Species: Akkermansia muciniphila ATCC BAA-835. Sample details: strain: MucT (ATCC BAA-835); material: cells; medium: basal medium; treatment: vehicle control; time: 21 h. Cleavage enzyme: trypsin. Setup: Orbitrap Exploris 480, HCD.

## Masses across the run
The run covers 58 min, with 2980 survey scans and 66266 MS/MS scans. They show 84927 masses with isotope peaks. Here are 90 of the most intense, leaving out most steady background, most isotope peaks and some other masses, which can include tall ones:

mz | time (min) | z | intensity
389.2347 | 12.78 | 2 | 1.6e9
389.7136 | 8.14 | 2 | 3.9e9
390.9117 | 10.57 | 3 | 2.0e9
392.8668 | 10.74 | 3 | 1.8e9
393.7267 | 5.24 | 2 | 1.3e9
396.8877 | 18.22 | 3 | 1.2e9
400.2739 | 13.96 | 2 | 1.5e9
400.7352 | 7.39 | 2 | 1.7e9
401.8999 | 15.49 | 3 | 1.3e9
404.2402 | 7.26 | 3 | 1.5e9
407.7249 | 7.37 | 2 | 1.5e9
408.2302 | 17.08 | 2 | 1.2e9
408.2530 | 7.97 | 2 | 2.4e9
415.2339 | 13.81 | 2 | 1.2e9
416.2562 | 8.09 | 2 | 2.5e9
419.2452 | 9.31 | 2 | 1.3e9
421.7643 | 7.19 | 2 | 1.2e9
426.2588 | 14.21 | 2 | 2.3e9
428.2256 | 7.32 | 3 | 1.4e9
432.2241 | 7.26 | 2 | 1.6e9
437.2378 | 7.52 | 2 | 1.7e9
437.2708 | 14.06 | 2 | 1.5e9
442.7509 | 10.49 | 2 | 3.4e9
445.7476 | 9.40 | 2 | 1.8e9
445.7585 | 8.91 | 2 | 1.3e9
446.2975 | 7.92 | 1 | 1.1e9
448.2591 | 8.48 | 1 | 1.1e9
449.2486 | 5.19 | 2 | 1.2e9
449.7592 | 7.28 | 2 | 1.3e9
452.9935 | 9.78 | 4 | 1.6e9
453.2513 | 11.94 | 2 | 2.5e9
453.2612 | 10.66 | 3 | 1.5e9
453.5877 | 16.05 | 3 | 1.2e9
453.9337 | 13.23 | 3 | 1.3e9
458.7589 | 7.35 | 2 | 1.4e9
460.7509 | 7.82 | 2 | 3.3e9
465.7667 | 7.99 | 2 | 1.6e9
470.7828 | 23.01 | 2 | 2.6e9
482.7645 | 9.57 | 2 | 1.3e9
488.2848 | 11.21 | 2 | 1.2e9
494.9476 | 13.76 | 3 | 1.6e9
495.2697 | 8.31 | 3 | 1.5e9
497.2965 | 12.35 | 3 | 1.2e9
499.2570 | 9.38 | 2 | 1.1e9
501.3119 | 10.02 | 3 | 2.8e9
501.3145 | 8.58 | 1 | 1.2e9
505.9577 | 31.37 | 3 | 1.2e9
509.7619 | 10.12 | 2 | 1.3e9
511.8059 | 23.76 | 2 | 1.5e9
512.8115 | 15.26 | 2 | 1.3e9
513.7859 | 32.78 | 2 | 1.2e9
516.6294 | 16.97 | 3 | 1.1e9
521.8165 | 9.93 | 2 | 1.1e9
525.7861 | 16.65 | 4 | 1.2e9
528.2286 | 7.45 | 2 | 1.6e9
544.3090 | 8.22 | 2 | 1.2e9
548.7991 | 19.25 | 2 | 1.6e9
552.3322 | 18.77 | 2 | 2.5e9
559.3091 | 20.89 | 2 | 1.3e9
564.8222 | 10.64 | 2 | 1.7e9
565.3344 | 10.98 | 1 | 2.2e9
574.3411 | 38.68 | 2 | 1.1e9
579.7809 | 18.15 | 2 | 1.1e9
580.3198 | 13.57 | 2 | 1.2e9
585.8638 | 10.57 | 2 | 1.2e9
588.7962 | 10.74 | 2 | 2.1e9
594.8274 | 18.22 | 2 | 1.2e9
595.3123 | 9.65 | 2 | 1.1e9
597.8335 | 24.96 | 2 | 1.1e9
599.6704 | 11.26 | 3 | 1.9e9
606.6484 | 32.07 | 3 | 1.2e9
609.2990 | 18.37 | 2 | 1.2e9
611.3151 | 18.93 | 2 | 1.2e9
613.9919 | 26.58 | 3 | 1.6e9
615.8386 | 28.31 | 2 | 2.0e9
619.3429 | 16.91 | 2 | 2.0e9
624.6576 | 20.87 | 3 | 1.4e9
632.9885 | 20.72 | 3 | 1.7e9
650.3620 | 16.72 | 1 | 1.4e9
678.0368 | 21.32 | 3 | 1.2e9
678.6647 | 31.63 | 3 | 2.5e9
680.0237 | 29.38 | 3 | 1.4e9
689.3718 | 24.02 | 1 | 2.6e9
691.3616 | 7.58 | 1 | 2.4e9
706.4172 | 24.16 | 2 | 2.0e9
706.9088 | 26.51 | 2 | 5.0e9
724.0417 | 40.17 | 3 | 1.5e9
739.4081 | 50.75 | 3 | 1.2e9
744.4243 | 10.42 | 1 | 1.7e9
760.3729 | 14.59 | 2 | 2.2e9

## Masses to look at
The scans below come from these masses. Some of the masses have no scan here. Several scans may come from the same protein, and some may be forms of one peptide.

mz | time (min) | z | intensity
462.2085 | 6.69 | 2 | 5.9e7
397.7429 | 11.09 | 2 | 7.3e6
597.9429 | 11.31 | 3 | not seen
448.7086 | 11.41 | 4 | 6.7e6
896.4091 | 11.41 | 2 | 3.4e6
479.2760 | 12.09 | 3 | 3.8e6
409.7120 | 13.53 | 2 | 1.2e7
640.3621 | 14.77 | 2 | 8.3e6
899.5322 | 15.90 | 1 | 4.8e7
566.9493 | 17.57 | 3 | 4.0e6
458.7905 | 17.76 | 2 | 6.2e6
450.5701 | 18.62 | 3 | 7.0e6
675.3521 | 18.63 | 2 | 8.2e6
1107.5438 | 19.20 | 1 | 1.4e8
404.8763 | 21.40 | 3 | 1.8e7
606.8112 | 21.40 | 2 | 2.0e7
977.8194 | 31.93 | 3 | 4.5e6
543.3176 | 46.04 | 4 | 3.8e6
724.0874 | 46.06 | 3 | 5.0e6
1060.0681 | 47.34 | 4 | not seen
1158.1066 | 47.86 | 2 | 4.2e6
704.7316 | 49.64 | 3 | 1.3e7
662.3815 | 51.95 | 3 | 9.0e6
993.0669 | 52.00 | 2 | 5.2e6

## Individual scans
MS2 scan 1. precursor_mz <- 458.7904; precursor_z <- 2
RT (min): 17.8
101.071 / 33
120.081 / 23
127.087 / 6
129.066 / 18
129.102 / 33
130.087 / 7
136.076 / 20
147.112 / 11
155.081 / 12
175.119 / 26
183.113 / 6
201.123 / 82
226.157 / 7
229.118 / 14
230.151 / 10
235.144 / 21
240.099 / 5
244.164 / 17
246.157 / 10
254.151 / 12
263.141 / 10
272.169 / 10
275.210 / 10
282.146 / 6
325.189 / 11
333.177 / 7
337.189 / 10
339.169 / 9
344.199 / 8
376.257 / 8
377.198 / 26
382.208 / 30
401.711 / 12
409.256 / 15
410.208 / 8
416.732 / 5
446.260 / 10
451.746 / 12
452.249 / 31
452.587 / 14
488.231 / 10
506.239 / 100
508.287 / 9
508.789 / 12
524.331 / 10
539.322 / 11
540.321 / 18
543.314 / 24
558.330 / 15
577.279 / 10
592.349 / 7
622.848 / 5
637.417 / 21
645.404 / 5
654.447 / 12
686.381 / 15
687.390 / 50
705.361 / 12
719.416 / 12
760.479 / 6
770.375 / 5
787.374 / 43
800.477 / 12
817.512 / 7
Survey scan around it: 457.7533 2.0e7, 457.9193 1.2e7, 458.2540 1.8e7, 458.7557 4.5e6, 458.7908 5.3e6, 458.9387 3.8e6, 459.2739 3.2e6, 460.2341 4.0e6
Annotated peaks:
mz,ion
136.076,imm Y
175.119,y1
235.144,a2
263.141,b2
272.169,y2
409.256,y6++
524.331,y4-NH3
637.417,y5-NH3
645.404,b5
654.447,y5
800.477,y6-NH3
817.512,y6
Possible peptides:
1. VYLLRPR: 0.95
Source protein: Peptidase U32 (Amuc_1288, B2URM8)

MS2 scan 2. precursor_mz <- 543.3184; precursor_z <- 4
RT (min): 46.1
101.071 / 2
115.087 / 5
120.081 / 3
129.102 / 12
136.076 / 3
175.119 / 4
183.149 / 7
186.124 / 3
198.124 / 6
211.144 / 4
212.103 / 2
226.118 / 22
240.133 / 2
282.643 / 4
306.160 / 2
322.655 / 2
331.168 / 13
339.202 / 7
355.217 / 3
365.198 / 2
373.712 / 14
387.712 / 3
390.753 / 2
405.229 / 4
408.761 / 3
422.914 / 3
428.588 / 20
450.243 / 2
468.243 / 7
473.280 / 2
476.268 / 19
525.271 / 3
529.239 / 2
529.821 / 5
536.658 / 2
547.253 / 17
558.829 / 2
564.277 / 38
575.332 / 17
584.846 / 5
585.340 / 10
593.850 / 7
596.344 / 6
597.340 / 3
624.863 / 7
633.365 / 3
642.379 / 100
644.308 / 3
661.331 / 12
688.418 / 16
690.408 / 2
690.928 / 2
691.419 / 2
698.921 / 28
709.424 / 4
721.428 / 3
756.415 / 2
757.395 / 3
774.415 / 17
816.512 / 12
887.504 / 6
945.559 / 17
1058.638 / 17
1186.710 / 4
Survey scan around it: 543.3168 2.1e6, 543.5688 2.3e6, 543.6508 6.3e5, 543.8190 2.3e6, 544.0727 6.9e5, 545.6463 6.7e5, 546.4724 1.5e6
Annotated peaks:
mz,ion
101.071,imm Q
136.076,imm Y
175.119,y1
183.149,int. PL-CO
186.124,b2
198.124,int. PQ-CO
211.144,int. PL
212.103,int. NP
226.118,int. PQ
282.643,b5++
306.160,y2
322.655,b6-NH3++
331.168,b6++
339.202,int. LPQ
387.712,b7++
405.229,y3
408.761,y7++
428.588,y11+++
468.243,int. PQIE
473.280,y8++
476.268,y4
529.821,y9++
547.253,b5-NH3
564.277,b5
575.332,y5
584.846,y10-H2O++
585.340,y10-NH3++
593.850,y10++
596.344,int. PQIEK
633.365,y11-H2O++
642.379,y11++
644.308,b6-NH3
661.331,b6
688.418,y6
690.408,y12-NH3++
698.921,y12++
709.424,int. PQIEKL
756.415,b7-H2O
757.395,b7-NH3
774.415,b7
816.512,y7
887.504,b8
945.559,y8
1058.638,y9
1186.710,y10
Possible peptides:
1. GKTYNPLLPQIEKLVAVMR: 0.98
Source protein: Aldo/keto reductase (Amuc_1807, B2UN14)

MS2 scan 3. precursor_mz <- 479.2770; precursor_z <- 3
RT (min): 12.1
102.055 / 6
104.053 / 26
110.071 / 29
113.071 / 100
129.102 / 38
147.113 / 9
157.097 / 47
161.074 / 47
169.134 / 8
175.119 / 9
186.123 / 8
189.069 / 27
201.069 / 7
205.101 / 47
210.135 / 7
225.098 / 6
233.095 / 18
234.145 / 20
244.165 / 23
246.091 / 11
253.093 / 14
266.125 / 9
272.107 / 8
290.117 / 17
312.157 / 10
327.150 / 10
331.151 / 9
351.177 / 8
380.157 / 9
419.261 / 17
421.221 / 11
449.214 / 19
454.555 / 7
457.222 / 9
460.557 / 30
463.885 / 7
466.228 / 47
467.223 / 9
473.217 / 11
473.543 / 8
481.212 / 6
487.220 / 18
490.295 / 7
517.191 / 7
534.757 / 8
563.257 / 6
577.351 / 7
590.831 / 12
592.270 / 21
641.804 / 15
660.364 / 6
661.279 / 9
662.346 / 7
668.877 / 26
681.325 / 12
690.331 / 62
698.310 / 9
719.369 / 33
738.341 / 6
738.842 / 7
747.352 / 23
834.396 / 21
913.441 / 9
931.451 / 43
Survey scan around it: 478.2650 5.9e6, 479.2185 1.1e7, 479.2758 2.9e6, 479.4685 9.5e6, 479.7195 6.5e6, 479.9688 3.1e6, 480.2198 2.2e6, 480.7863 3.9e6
Annotated peaks:
mz,ion
110.071,imm H
129.102,a2
157.097,b2
175.119,y1
490.295,y8++
590.831,y10++
660.364,y12-NH3++
668.877,y12++
690.331,b7-H2O
Possible peptides:
1. VGVSNHNLAQIKR: 0.90
Source protein: Aldo/keto reductase (Amuc_1807, B2UN14)

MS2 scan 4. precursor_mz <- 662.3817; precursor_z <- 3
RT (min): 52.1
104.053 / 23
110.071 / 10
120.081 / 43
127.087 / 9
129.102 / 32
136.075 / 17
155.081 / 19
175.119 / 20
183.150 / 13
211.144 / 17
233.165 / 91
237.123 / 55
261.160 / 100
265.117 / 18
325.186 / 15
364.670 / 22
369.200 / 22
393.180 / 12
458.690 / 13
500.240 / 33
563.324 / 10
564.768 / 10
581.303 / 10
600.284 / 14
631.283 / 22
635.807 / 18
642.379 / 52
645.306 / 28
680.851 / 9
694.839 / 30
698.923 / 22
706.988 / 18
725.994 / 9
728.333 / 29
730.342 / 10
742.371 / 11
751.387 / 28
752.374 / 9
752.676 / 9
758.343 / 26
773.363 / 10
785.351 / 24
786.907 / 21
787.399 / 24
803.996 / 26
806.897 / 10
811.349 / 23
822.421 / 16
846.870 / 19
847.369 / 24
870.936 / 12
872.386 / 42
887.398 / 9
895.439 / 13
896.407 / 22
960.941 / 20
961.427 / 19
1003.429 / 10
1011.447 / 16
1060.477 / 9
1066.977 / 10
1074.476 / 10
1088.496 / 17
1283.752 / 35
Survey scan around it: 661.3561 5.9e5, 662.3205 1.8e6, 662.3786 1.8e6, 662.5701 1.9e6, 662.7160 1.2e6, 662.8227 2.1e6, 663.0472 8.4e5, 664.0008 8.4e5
Compared with scan 2, this peptide measures about 185.12 Da lighter. Recurring here: scan 2's y1, y11++ and y12++.
Annotated peaks:
mz,ion
104.053,imm M
136.075,imm Y
175.119,y1
237.123,a2
265.117,b2
642.379,y11++
698.923,y12++
803.996,y14++
1283.752,y11
Possible peptides:
1. TYNPLLPQIEKLVAVMR: 0.90
Source protein: Aldo/keto reductase (Amuc_1807, B2UN14)

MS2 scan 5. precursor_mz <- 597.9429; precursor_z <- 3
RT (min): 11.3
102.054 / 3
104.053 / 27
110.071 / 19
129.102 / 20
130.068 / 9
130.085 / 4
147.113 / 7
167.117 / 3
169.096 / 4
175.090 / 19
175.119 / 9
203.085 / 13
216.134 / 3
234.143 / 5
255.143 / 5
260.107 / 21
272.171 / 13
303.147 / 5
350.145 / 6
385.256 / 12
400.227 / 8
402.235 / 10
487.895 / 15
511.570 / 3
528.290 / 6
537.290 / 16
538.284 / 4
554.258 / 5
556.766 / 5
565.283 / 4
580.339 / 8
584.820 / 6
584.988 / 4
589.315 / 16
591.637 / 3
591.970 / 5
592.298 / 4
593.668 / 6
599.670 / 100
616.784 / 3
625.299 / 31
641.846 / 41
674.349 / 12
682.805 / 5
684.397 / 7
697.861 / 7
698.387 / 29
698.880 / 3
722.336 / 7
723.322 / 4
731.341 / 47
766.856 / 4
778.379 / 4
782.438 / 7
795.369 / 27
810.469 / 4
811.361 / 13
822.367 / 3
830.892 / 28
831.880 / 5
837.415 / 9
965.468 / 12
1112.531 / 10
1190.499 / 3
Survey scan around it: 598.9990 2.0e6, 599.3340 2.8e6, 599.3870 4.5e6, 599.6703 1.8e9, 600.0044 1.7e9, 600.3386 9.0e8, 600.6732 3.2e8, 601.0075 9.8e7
Annotated peaks:
mz,ion
104.053,imm M
110.071,imm H
169.096,int. AP
175.090,a2
175.119,y1
203.085,b2
255.143,y2-NH3
260.107,b3
272.171,y2
350.145,int. PDH
400.227,y3
537.290,y4
554.258,y14+++
556.766,y8++
616.784,y9-NH3++
625.299,y9++
674.349,y5
682.805,y10++
722.336,y11-H2O++
731.341,y11++
766.856,y12++
795.369,y13++
822.367,y14-NH3++
830.892,y14++
837.415,y6
965.468,y7
1112.531,y8
Possible peptides:
1. MAGAPDHFQYHHQPR: 0.99
Source protein: Abhydrolase family protein (Amuc_1391, B2UKU2)

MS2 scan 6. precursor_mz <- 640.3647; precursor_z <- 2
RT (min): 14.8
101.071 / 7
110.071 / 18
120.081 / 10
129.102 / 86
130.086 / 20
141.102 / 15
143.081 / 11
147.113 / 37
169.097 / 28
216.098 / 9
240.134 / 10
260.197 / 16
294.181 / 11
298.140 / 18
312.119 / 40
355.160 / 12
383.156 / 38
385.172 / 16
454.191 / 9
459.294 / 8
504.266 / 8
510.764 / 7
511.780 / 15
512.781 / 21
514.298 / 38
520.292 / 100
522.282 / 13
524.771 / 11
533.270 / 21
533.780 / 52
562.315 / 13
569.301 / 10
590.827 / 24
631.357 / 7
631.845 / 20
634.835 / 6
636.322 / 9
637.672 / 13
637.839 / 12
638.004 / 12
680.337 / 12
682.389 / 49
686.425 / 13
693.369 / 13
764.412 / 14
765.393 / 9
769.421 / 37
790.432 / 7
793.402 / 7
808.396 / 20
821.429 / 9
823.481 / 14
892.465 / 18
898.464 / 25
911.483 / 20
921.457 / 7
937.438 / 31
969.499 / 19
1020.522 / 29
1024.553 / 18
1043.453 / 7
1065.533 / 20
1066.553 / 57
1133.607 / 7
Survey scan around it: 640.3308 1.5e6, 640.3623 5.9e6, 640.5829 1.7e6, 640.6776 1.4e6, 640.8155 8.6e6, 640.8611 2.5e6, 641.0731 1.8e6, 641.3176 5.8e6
Annotated peaks:
mz,ion
101.071,imm Q
110.071,imm H
129.102,a2
130.086,y1-NH3
147.113,y1
260.197,y2
459.294,y4
504.266,y9-NH3++
510.764,b10++
512.781,y9++
562.315,y10++
590.827,y11++
631.357,precursor-H2O++
631.845,precursor-NH3++
686.425,y6
821.429,b8
823.481,y7
892.465,b9
1020.522,b10
1024.553,y9
1133.607,b11
Possible peptides:
1. VGVSNHNLAQIK: 0.90
Source protein: Aldo/keto reductase (Amuc_1807, B2UN14)

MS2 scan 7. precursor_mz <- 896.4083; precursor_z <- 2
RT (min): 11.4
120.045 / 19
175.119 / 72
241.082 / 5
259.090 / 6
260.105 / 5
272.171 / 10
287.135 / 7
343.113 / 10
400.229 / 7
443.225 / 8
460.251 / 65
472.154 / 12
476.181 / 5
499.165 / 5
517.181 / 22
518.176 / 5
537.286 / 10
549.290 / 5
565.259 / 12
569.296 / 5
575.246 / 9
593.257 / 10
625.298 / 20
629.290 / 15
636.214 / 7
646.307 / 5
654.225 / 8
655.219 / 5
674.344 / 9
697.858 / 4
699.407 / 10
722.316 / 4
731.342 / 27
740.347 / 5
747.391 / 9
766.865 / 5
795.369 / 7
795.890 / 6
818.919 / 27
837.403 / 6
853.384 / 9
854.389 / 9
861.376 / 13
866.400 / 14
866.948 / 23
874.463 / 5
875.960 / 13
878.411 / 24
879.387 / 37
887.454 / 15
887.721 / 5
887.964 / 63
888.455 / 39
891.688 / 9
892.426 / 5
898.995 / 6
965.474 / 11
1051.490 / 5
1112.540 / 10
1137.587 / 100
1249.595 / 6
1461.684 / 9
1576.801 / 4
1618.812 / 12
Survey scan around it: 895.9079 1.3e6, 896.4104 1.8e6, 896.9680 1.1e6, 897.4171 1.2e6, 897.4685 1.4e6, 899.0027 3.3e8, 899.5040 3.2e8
Same neutral mass as scan 5, in a different charge state and at about the same time. Shared peaks include that scan's y5, y6, y7, y8, y9++, y11++, y12++ and y13++.
Annotated peaks:
mz,ion
175.119,y1
260.105,b3
272.171,y2
400.229,y3
537.286,y4
625.298,y9++
674.344,y5
731.342,y11++
766.865,y12++
795.369,y13++
837.403,y6
965.474,y7
1112.540,y8
1249.595,y9
1461.684,y11
Possible peptides:
1. MAGAPDHFQYHHQPR: 0.99
Source protein: Abhydrolase family protein (Amuc_1391, B2UKU2)

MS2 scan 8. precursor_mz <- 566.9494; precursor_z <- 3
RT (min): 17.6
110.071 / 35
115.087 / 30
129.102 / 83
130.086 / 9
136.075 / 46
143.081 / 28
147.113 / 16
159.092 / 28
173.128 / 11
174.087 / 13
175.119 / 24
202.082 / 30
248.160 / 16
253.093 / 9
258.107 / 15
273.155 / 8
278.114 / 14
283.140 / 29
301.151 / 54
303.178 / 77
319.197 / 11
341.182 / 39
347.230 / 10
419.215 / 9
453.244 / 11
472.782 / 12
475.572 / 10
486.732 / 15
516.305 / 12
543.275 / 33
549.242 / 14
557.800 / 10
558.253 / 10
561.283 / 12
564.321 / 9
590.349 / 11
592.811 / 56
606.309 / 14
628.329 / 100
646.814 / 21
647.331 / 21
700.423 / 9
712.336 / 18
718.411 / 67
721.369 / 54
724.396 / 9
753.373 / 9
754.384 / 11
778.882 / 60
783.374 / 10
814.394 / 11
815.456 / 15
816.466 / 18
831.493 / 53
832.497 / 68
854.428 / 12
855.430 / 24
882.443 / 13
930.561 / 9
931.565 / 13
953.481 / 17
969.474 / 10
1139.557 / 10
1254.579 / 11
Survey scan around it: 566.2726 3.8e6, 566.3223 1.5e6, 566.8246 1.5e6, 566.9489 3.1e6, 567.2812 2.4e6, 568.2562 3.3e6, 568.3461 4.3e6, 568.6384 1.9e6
Annotated peaks:
mz,ion
110.071,imm H
115.087,a2
143.081,b2
159.092,imm W
175.119,y1
258.107,b3
303.178,y2
486.732,y8++
543.275,y9++
592.811,y10++
628.329,y11++
721.369,y12++
778.882,y13++
814.394,y14++
Possible peptides:
1. AADWAVLHSSRSDQR: 0.99
Source protein: Abhydrolase family protein (Amuc_1391, B2UKU2)
Probably co-isolated: NSVIGAGSVVTK [z=2] - y1 147.113, b2 202.082, y2 248.160, b3 301.151, y3 347.230, y6 590.349, y8 718.411, y9 831.493, y10 930.561

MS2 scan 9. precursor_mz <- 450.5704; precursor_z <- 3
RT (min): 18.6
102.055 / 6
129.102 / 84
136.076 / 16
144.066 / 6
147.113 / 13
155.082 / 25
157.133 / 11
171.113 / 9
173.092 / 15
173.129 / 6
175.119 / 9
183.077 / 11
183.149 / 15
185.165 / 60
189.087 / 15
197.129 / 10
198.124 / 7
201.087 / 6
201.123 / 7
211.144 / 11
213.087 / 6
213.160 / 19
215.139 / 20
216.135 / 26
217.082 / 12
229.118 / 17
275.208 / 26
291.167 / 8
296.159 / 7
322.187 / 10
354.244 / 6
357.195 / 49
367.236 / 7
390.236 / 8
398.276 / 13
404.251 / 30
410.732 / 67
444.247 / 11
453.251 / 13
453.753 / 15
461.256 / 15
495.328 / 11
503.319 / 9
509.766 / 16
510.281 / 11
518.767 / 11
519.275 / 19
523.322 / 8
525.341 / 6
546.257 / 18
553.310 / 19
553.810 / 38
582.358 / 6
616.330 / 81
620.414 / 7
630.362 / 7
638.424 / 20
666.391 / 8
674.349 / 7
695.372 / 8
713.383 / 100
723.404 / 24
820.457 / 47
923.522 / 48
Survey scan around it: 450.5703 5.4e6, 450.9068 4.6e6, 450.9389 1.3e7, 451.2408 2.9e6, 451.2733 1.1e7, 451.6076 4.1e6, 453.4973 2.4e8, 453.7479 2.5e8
Annotated peaks:
mz,ion
102.055,a1
129.102,y1-H2O
136.076,imm Y
147.113,y1
173.092,a2
183.077,b2-H2O
201.087,b2
275.208,y2
296.159,b3-H2O
390.236,y3
410.732,y7++
461.256,y8++
503.319,y4
509.766,y9-H2O++
518.767,y9++
546.257,int. PGYLD
674.349,int. PGYLDK
723.404,y6
820.457,y7
Possible peptides:
1. EALDTPGYLDKK: 0.99
Source protein: Permease YjgP/YjgQ family protein (Amuc_0318, B2UMV4)
Probably co-isolated: LVSKPLPPDLGSK [z=3] - b2 213.160, y3 291.167, y4 404.251, y5 519.275, b5 525.341, y6 616.330, b6 638.424, y7 713.383, y9 923.522

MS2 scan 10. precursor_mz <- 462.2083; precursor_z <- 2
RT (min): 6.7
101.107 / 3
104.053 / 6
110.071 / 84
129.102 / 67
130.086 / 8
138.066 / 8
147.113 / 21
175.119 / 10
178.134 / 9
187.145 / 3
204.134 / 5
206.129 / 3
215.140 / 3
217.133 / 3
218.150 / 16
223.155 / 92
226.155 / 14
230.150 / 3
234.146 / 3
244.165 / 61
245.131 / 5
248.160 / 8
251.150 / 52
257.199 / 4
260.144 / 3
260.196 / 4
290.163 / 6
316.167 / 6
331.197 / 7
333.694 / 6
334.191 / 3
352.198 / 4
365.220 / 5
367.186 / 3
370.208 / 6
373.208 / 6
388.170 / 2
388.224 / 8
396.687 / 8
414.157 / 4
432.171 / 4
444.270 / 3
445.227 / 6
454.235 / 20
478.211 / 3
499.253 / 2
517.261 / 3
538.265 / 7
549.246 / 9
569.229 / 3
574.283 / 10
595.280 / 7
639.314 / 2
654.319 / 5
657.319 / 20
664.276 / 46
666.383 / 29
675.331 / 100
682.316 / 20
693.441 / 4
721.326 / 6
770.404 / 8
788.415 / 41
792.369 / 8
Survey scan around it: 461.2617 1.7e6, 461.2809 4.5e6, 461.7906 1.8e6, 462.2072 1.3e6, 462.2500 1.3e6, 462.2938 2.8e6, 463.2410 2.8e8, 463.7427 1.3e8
Annotated peaks:
mz,ion
104.053,imm M
175.119,y1
574.283,y5
657.319,y6-H2O
675.331,y6
Possible peptides:
1. TM[+15.9949]TMPNGR: 0.90
Source protein: Abhydrolase family protein (Amuc_1391, B2UKU2)

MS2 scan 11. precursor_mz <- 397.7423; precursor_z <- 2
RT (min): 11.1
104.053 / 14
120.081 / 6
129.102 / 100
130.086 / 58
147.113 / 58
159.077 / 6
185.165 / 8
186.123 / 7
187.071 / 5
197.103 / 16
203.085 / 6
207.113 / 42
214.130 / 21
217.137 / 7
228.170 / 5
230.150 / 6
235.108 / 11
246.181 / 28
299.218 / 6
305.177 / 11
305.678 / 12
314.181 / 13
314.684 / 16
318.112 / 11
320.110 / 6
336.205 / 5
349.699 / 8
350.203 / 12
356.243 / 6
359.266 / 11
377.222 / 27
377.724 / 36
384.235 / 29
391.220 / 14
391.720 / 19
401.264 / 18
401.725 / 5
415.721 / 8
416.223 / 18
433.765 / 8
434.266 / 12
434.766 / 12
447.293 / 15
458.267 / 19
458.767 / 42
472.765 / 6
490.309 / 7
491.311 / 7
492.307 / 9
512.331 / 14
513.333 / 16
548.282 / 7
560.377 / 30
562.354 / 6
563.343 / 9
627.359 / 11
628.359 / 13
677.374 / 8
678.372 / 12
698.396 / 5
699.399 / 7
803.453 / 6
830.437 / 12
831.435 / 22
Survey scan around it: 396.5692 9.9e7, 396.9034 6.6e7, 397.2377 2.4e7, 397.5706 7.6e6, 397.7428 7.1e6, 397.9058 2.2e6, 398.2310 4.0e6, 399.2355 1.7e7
Annotated peaks: none
Possible peptides: none found
Several fragments fit a peptide of similar m/z: GRIGKDAMIVK [z=3] - y1 147.113, b2 214.130, y2 246.181, y3 359.266, b4 384.235, y4 490.309, b5 512.331, b6 627.359, b7 698.396

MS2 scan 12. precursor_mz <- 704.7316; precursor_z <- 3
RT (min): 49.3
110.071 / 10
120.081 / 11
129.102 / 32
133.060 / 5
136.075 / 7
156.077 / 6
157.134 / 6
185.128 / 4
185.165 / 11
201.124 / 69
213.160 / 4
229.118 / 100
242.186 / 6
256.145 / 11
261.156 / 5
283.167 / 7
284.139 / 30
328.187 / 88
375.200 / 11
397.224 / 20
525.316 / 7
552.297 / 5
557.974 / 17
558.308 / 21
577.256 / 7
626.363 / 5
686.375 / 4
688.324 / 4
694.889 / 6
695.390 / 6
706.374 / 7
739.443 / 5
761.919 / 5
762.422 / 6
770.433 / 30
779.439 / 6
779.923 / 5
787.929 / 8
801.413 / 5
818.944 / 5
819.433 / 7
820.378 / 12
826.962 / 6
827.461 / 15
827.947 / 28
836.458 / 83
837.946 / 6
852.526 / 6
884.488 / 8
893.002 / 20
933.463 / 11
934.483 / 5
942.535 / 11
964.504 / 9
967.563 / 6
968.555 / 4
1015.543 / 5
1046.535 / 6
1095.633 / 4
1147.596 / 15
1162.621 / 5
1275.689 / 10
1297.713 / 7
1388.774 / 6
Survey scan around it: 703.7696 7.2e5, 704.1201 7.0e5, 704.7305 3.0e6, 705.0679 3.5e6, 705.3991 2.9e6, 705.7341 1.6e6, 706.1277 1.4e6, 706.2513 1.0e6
Annotated peaks:
mz,ion
133.060,y1
185.165,int. LV-CO
201.124,a2
213.160,int. LV
229.118,b2
242.186,int. LK
256.145,int. PW-CO
261.156,y2
284.139,int. PW
328.187,b3
375.200,y3
397.224,int. IPW
525.316,int. PWLK
577.256,y5
626.363,int. PWLKT
686.375,y12-NH3++
688.324,y6-NH3
694.889,y12++
695.390,y12++ 13C
787.929,y13++
820.378,y7
827.947,y14-NH3++
836.458,y14++
884.488,y15-NH3++
893.002,y15++
933.463,y8
942.535,y16++
1147.596,y10
1275.689,y11
1388.774,y12
Possible peptides:
1. DLVIPWLKTLLDKSDNKN: 0.99
Source protein: Abhydrolase family protein (Amuc_1391, B2UKU2)

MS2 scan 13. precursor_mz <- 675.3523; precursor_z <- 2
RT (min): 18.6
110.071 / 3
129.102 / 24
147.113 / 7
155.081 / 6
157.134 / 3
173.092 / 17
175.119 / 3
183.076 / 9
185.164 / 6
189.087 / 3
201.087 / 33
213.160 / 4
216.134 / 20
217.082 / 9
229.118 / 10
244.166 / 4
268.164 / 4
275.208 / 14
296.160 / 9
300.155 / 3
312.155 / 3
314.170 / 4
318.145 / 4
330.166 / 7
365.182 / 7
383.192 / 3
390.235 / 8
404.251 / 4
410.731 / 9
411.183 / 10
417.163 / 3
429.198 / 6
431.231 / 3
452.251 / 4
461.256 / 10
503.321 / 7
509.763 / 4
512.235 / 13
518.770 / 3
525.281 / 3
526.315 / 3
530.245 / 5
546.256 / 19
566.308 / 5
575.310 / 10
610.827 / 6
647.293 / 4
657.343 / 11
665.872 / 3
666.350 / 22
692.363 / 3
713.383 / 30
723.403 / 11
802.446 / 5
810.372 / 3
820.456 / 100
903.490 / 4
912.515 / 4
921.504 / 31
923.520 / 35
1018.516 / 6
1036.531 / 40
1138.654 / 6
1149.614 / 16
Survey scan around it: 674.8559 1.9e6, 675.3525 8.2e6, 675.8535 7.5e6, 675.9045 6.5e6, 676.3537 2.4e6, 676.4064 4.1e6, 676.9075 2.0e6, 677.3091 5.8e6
The same neutral mass as scan 9, in a different charge state and at about the same time. The peaks in common include that scan's y2, y3, y4, y6, y7, y7++, y8++ and y9++.
Annotated peaks:
mz,ion
129.102,y1-H2O
147.113,y1
155.081,int. PG
173.092,a2
183.076,b2-H2O
189.087,int. DT-CO
201.087,b2
217.082,int. DT
229.118,int. LD
275.208,y2
296.160,b3-H2O
300.155,int. ALD
312.155,int. LDT-H2O
314.170,b3
318.145,int. PGY
330.166,int. LDT
390.235,y3
410.731,y7++
411.183,b4-H2O
429.198,b4
431.231,int. PGYL
452.251,y8-H2O++
461.256,y8++
503.321,y4
509.763,y9-H2O++
512.235,b5-H2O
518.770,y9++
530.245,b5
546.256,int. PGYLD
566.308,y10-H2O++
575.310,y10++
610.827,y11++
666.350,precursor-H2O++
723.403,y6
802.446,y7-H2O
820.456,y7
903.490,y8-H2O
921.504,y8
1018.516,y9-H2O
1036.531,y9
1149.614,y10
Possible peptides:
1. EALDTPGYLDKK: 0.99
Source protein: Permease YjgP/YjgQ family protein (Amuc_0318, B2UMV4)
Probably co-isolated: LVSKPLPPDLGSK [z=2] - b2 213.160, y4 404.251, y7 713.383, y9 923.520, y11 1138.654

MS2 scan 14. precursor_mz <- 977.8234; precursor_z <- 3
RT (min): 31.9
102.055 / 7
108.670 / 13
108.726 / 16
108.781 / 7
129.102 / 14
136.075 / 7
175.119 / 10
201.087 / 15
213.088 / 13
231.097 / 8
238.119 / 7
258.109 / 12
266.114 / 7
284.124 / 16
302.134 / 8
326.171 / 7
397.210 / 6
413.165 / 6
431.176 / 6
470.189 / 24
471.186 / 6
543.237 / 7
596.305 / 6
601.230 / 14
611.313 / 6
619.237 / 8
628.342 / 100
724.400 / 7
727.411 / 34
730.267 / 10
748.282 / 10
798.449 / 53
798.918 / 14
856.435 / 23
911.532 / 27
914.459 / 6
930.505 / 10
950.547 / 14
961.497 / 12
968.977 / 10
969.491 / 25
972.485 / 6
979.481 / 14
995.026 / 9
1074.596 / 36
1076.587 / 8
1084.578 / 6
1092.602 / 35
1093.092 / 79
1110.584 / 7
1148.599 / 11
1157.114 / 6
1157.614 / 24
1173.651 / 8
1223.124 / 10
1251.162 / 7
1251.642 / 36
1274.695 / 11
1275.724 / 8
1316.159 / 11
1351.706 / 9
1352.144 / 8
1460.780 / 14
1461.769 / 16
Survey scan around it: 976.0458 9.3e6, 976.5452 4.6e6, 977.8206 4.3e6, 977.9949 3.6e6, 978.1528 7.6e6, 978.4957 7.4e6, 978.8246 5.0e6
Annotated peaks:
mz,ion
102.055,a1
136.075,imm Y
175.119,y1
201.087,int. AE
213.088,b2-H2O
231.097,b2
258.109,int. EQ
284.124,b3-H2O
302.134,b3
326.171,int. EPV
397.210,int. PVEA
413.165,b4-H2O
431.176,b4
470.189,b5-H2O
596.305,int. PVEAAQ
601.230,b6-H2O
611.313,y5-NH3
619.237,b6
628.342,y5
727.411,y6
730.267,b7-H2O
748.282,b7
798.449,y7
911.532,y8
1074.596,y9
1092.602,y20++
1148.599,y21-NH3++
1157.114,y21++
1173.651,y10
1251.162,y23++
1274.695,y11
1460.780,y13
Possible peptides:
1. ETAEGMEPVEAAQKGETVYLAVPEQVR: 0.99
Source protein: Peptidase U32 (Amuc_1288, B2URM8)

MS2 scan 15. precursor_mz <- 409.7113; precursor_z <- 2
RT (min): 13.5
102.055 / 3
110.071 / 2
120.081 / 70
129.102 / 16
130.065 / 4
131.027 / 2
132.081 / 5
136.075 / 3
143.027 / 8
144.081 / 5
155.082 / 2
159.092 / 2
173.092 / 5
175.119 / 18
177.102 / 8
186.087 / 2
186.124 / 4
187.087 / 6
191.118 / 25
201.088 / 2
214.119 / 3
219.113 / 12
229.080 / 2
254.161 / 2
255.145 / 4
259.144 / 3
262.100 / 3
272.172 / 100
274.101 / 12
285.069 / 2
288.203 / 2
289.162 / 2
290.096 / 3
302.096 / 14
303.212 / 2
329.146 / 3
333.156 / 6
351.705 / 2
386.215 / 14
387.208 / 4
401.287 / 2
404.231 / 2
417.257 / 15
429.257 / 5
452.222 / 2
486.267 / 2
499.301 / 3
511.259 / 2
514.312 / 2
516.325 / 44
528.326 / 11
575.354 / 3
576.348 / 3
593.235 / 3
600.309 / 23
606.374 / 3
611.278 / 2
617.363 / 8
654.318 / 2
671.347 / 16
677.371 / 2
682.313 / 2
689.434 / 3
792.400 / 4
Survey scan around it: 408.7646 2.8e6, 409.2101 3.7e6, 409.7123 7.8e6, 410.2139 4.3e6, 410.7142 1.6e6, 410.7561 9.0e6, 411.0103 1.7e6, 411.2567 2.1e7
Annotated peaks:
mz,ion
120.081,imm F
175.119,y1
186.087,int. AN
186.124,int. NV-CO
191.118,a2
214.119,int. NV
219.113,b2
254.161,y2-H2O
255.145,y2-NH3
272.172,y2
329.146,int. NVD
333.156,b3
486.267,y4
600.309,y5
654.318,y6-NH3
671.347,y6
Possible peptides:
1. FANVDPR: 0.99
Source protein: Abhydrolase family protein (Amuc_1391, B2UKU2)
Probably co-isolated: GFTQDYKPGGR [z=3] - y3 289.162, y4 386.215, y5 514.312, y6 677.371, y7 792.400

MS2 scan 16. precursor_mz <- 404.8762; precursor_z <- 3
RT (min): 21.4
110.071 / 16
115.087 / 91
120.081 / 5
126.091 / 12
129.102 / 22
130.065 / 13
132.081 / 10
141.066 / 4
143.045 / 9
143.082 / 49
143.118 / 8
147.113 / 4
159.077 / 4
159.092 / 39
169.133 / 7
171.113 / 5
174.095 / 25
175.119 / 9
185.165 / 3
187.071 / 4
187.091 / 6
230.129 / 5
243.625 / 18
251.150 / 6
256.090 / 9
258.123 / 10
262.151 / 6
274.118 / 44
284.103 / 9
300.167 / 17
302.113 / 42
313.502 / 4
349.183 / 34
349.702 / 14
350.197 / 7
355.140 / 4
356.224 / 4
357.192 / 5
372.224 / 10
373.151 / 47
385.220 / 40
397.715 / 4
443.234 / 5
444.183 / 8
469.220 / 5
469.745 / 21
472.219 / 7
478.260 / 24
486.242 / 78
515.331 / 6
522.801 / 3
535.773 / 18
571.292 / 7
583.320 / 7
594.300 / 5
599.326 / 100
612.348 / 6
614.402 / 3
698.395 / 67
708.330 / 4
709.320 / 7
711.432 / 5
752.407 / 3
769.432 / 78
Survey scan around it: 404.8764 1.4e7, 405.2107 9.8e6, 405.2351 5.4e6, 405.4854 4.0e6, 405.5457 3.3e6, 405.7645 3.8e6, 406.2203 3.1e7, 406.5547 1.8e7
Against scan 8, the neutral mass is about 486.22 Da lighter. The peaks in common include that scan's b2 and y1. Moved by the same mass, divided by the ion's charge: scan 8's y8++ to 243.625 (y4++ here), y9++ to 300.167 (y5++ here), y10++ to 349.702 (y6++ here), y11++ to 385.220 (y7++ here), y12++ to 478.260 (y8++ here).
Annotated peaks:
mz,ion
110.071,imm H
115.087,a2
143.082,b2
143.118,int. AV-CO
159.077,int. AD-CO
159.092,imm W
171.113,int. AV
175.119,y1
187.071,int. AD
230.129,int. WA-CO
243.625,y4++
251.150,int. LH
258.123,int. WA
262.151,y2
274.118,int. DW-CO
300.167,y5++
302.113,int. DW
349.183,y3
349.702,y6++
357.192,int. WAV
373.151,int. ADW
385.220,y7++
469.220,y4-NH3
469.745,y8-NH3++
472.219,int. DWAV
478.260,y8++
486.242,y4
535.773,y9++
571.292,y10++
599.326,y5
698.395,y6
752.407,y7-NH3
769.432,y7
Possible peptides:
1. AADWAVLHSSR: 0.99
Source protein: Abhydrolase family protein (Amuc_1391, B2UKU2)

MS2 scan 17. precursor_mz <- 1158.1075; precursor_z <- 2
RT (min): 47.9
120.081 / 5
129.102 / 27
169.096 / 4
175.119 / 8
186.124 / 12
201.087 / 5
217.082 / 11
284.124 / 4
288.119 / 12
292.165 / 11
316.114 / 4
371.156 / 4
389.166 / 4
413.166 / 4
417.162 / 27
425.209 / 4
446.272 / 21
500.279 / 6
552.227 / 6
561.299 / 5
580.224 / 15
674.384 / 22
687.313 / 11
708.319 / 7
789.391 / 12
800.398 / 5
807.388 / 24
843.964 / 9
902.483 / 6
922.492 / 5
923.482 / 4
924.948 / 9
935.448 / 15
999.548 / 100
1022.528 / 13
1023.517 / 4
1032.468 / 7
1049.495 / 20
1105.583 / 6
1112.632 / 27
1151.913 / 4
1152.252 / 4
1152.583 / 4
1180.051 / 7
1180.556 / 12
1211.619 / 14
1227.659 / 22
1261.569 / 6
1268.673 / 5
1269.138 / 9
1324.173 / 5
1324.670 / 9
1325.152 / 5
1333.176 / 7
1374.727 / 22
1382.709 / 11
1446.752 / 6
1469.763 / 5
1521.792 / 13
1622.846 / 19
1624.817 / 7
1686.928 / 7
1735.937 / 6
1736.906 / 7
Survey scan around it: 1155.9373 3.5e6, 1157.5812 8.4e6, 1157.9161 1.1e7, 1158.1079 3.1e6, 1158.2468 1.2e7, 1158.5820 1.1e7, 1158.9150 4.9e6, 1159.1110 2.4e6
Annotated peaks: none
Possible peptides: none found
Several fragments fit a peptide of similar m/z: TDAEYKVQNPDGTMGKITFFDIPLDLDSIAR [z=3] - y1 175.119, b2 217.082, b3 288.119, b4 417.162, y4 446.272, y5 561.299, b5 580.224, y6 674.384, b6 708.319, b7 807.388, b8 935.448, y9 999.548, b9 1049.495, y10 1112.632, y11 1227.659, b11 1261.569, y12 1374.727, y13 1521.792, y14 1622.846, y15 1735.937

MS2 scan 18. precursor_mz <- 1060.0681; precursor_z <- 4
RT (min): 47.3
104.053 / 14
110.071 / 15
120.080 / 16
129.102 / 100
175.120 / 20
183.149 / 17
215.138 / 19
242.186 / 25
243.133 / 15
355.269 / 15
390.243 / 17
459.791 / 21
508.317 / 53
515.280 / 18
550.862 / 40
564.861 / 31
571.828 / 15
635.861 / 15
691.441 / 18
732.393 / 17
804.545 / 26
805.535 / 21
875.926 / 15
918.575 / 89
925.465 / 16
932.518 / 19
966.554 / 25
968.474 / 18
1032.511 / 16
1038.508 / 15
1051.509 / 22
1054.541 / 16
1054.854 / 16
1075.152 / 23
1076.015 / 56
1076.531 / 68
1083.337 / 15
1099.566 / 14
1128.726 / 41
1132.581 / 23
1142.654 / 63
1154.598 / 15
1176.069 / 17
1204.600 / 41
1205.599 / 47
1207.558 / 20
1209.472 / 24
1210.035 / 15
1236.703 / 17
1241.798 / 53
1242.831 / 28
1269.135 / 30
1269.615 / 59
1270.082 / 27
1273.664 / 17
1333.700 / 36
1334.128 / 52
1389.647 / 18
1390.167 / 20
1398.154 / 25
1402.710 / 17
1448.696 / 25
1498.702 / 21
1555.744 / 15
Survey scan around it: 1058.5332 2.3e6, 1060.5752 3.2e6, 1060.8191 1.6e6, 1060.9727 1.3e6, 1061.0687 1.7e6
Annotated peaks:
mz,ion
104.053,imm M
110.071,imm H
175.120,y1
215.138,int. LT
390.243,y3
459.791,b8++
508.317,b9++
564.861,b10++
571.828,y10++
691.441,b6
732.393,y6
804.545,b7
918.575,b8
932.518,y8
968.474,y17++
1032.511,y18++
1076.015,y19++
1128.726,b10
1132.581,y20++
1142.654,y10
1176.069,y21++
1204.600,y22++
1241.798,b11
1269.135,y23++
1402.710,y12
1498.702,y27++
Possible peptides:
1. ILTLHLINPLITTQEEGSISQSVTMDEMPLSINLDKSR: 0.90
Source protein: Permease YjgP/YjgQ family protein (Amuc_0318, B2UMV4)

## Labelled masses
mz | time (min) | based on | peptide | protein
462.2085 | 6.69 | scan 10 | TM[+15.9949]TMPNGR | Abhydrolase family protein (B2UKU2)
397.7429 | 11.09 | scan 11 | no label | -
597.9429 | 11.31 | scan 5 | MAGAPDHFQYHHQPR | Abhydrolase family protein (B2UKU2)
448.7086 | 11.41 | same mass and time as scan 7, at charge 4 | MAGAPDHFQYHHQPR | Abhydrolase family protein (B2UKU2)
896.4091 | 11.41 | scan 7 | MAGAPDHFQYHHQPR | Abhydrolase family protein (B2UKU2)
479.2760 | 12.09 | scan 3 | VGVSNHNLAQIKR | Aldo/keto reductase (B2UN14)
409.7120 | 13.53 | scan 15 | FANVDPR | Abhydrolase family protein (B2UKU2)
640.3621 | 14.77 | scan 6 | VGVSNHNLAQIK | Aldo/keto reductase (B2UN14)
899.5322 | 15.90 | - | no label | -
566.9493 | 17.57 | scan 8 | AADWAVLHSSRSDQR | Abhydrolase family protein (B2UKU2)
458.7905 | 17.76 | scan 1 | VYLLRPR | Peptidase U32 (B2URM8)
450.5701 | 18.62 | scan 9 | EALDTPGYLDKK | Permease YjgP/YjgQ family protein (B2UMV4)
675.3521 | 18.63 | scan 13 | EALDTPGYLDKK | Permease YjgP/YjgQ family protein (B2UMV4)
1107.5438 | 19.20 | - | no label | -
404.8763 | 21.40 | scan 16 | AADWAVLHSSR | Abhydrolase family protein (B2UKU2)
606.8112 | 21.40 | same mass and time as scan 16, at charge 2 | AADWAVLHSSR | Abhydrolase family protein (B2UKU2)
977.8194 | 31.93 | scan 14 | ETAEGMEPVEAAQKGETVYLAVPEQVR | Peptidase U32 (B2URM8)
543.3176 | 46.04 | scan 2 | GKTYNPLLPQIEKLVAVMR | Aldo/keto reductase (B2UN14)
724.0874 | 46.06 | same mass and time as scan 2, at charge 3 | GKTYNPLLPQIEKLVAVMR | Aldo/keto reductase (B2UN14)
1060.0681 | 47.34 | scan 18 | ILTLHLINPLITTQEEGSISQSVTMDEMPLSINLDKSR | Permease YjgP/YjgQ family protein (B2UMV4)
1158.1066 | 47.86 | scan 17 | no label | -
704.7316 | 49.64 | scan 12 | DLVIPWLKTLLDKSDNKN | Abhydrolase family protein (B2UKU2)
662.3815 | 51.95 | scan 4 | TYNPLLPQIEKLVAVMR | Aldo/keto reductase (B2UN14)
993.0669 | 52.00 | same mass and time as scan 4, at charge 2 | TYNPLLPQIEKLVAVMR | Aldo/keto reductase (B2UN14)

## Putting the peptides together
- Scans 1 and 14: 2 peptides of Peptidase U32 (Amuc_1288, B2URM8). These scans cover residues 381-407 and 412-418 of its 423 residues.
- Scans 2, 3, 4 and 6: 4 peptides of Aldo/keto reductase (Amuc_1807, B2UN14). These scans cover residues 140-152 and 222-240 of its 314 residues.
- Scans 5, 7, 8, 10, 12, 15 and 16: 6 peptides of Abhydrolase family protein (Amuc_1391, B2UKU2). These scans cover residues 32-46, 297-304, 358-372, 397-403 and 410-427 of its 427 residues.
- Scans 9, 13 and 18: 2 peptides of Permease YjgP/YjgQ family protein (Amuc_0318, B2UMV4). These scans cover residues 203-240 and 256-267 of its 363 residues.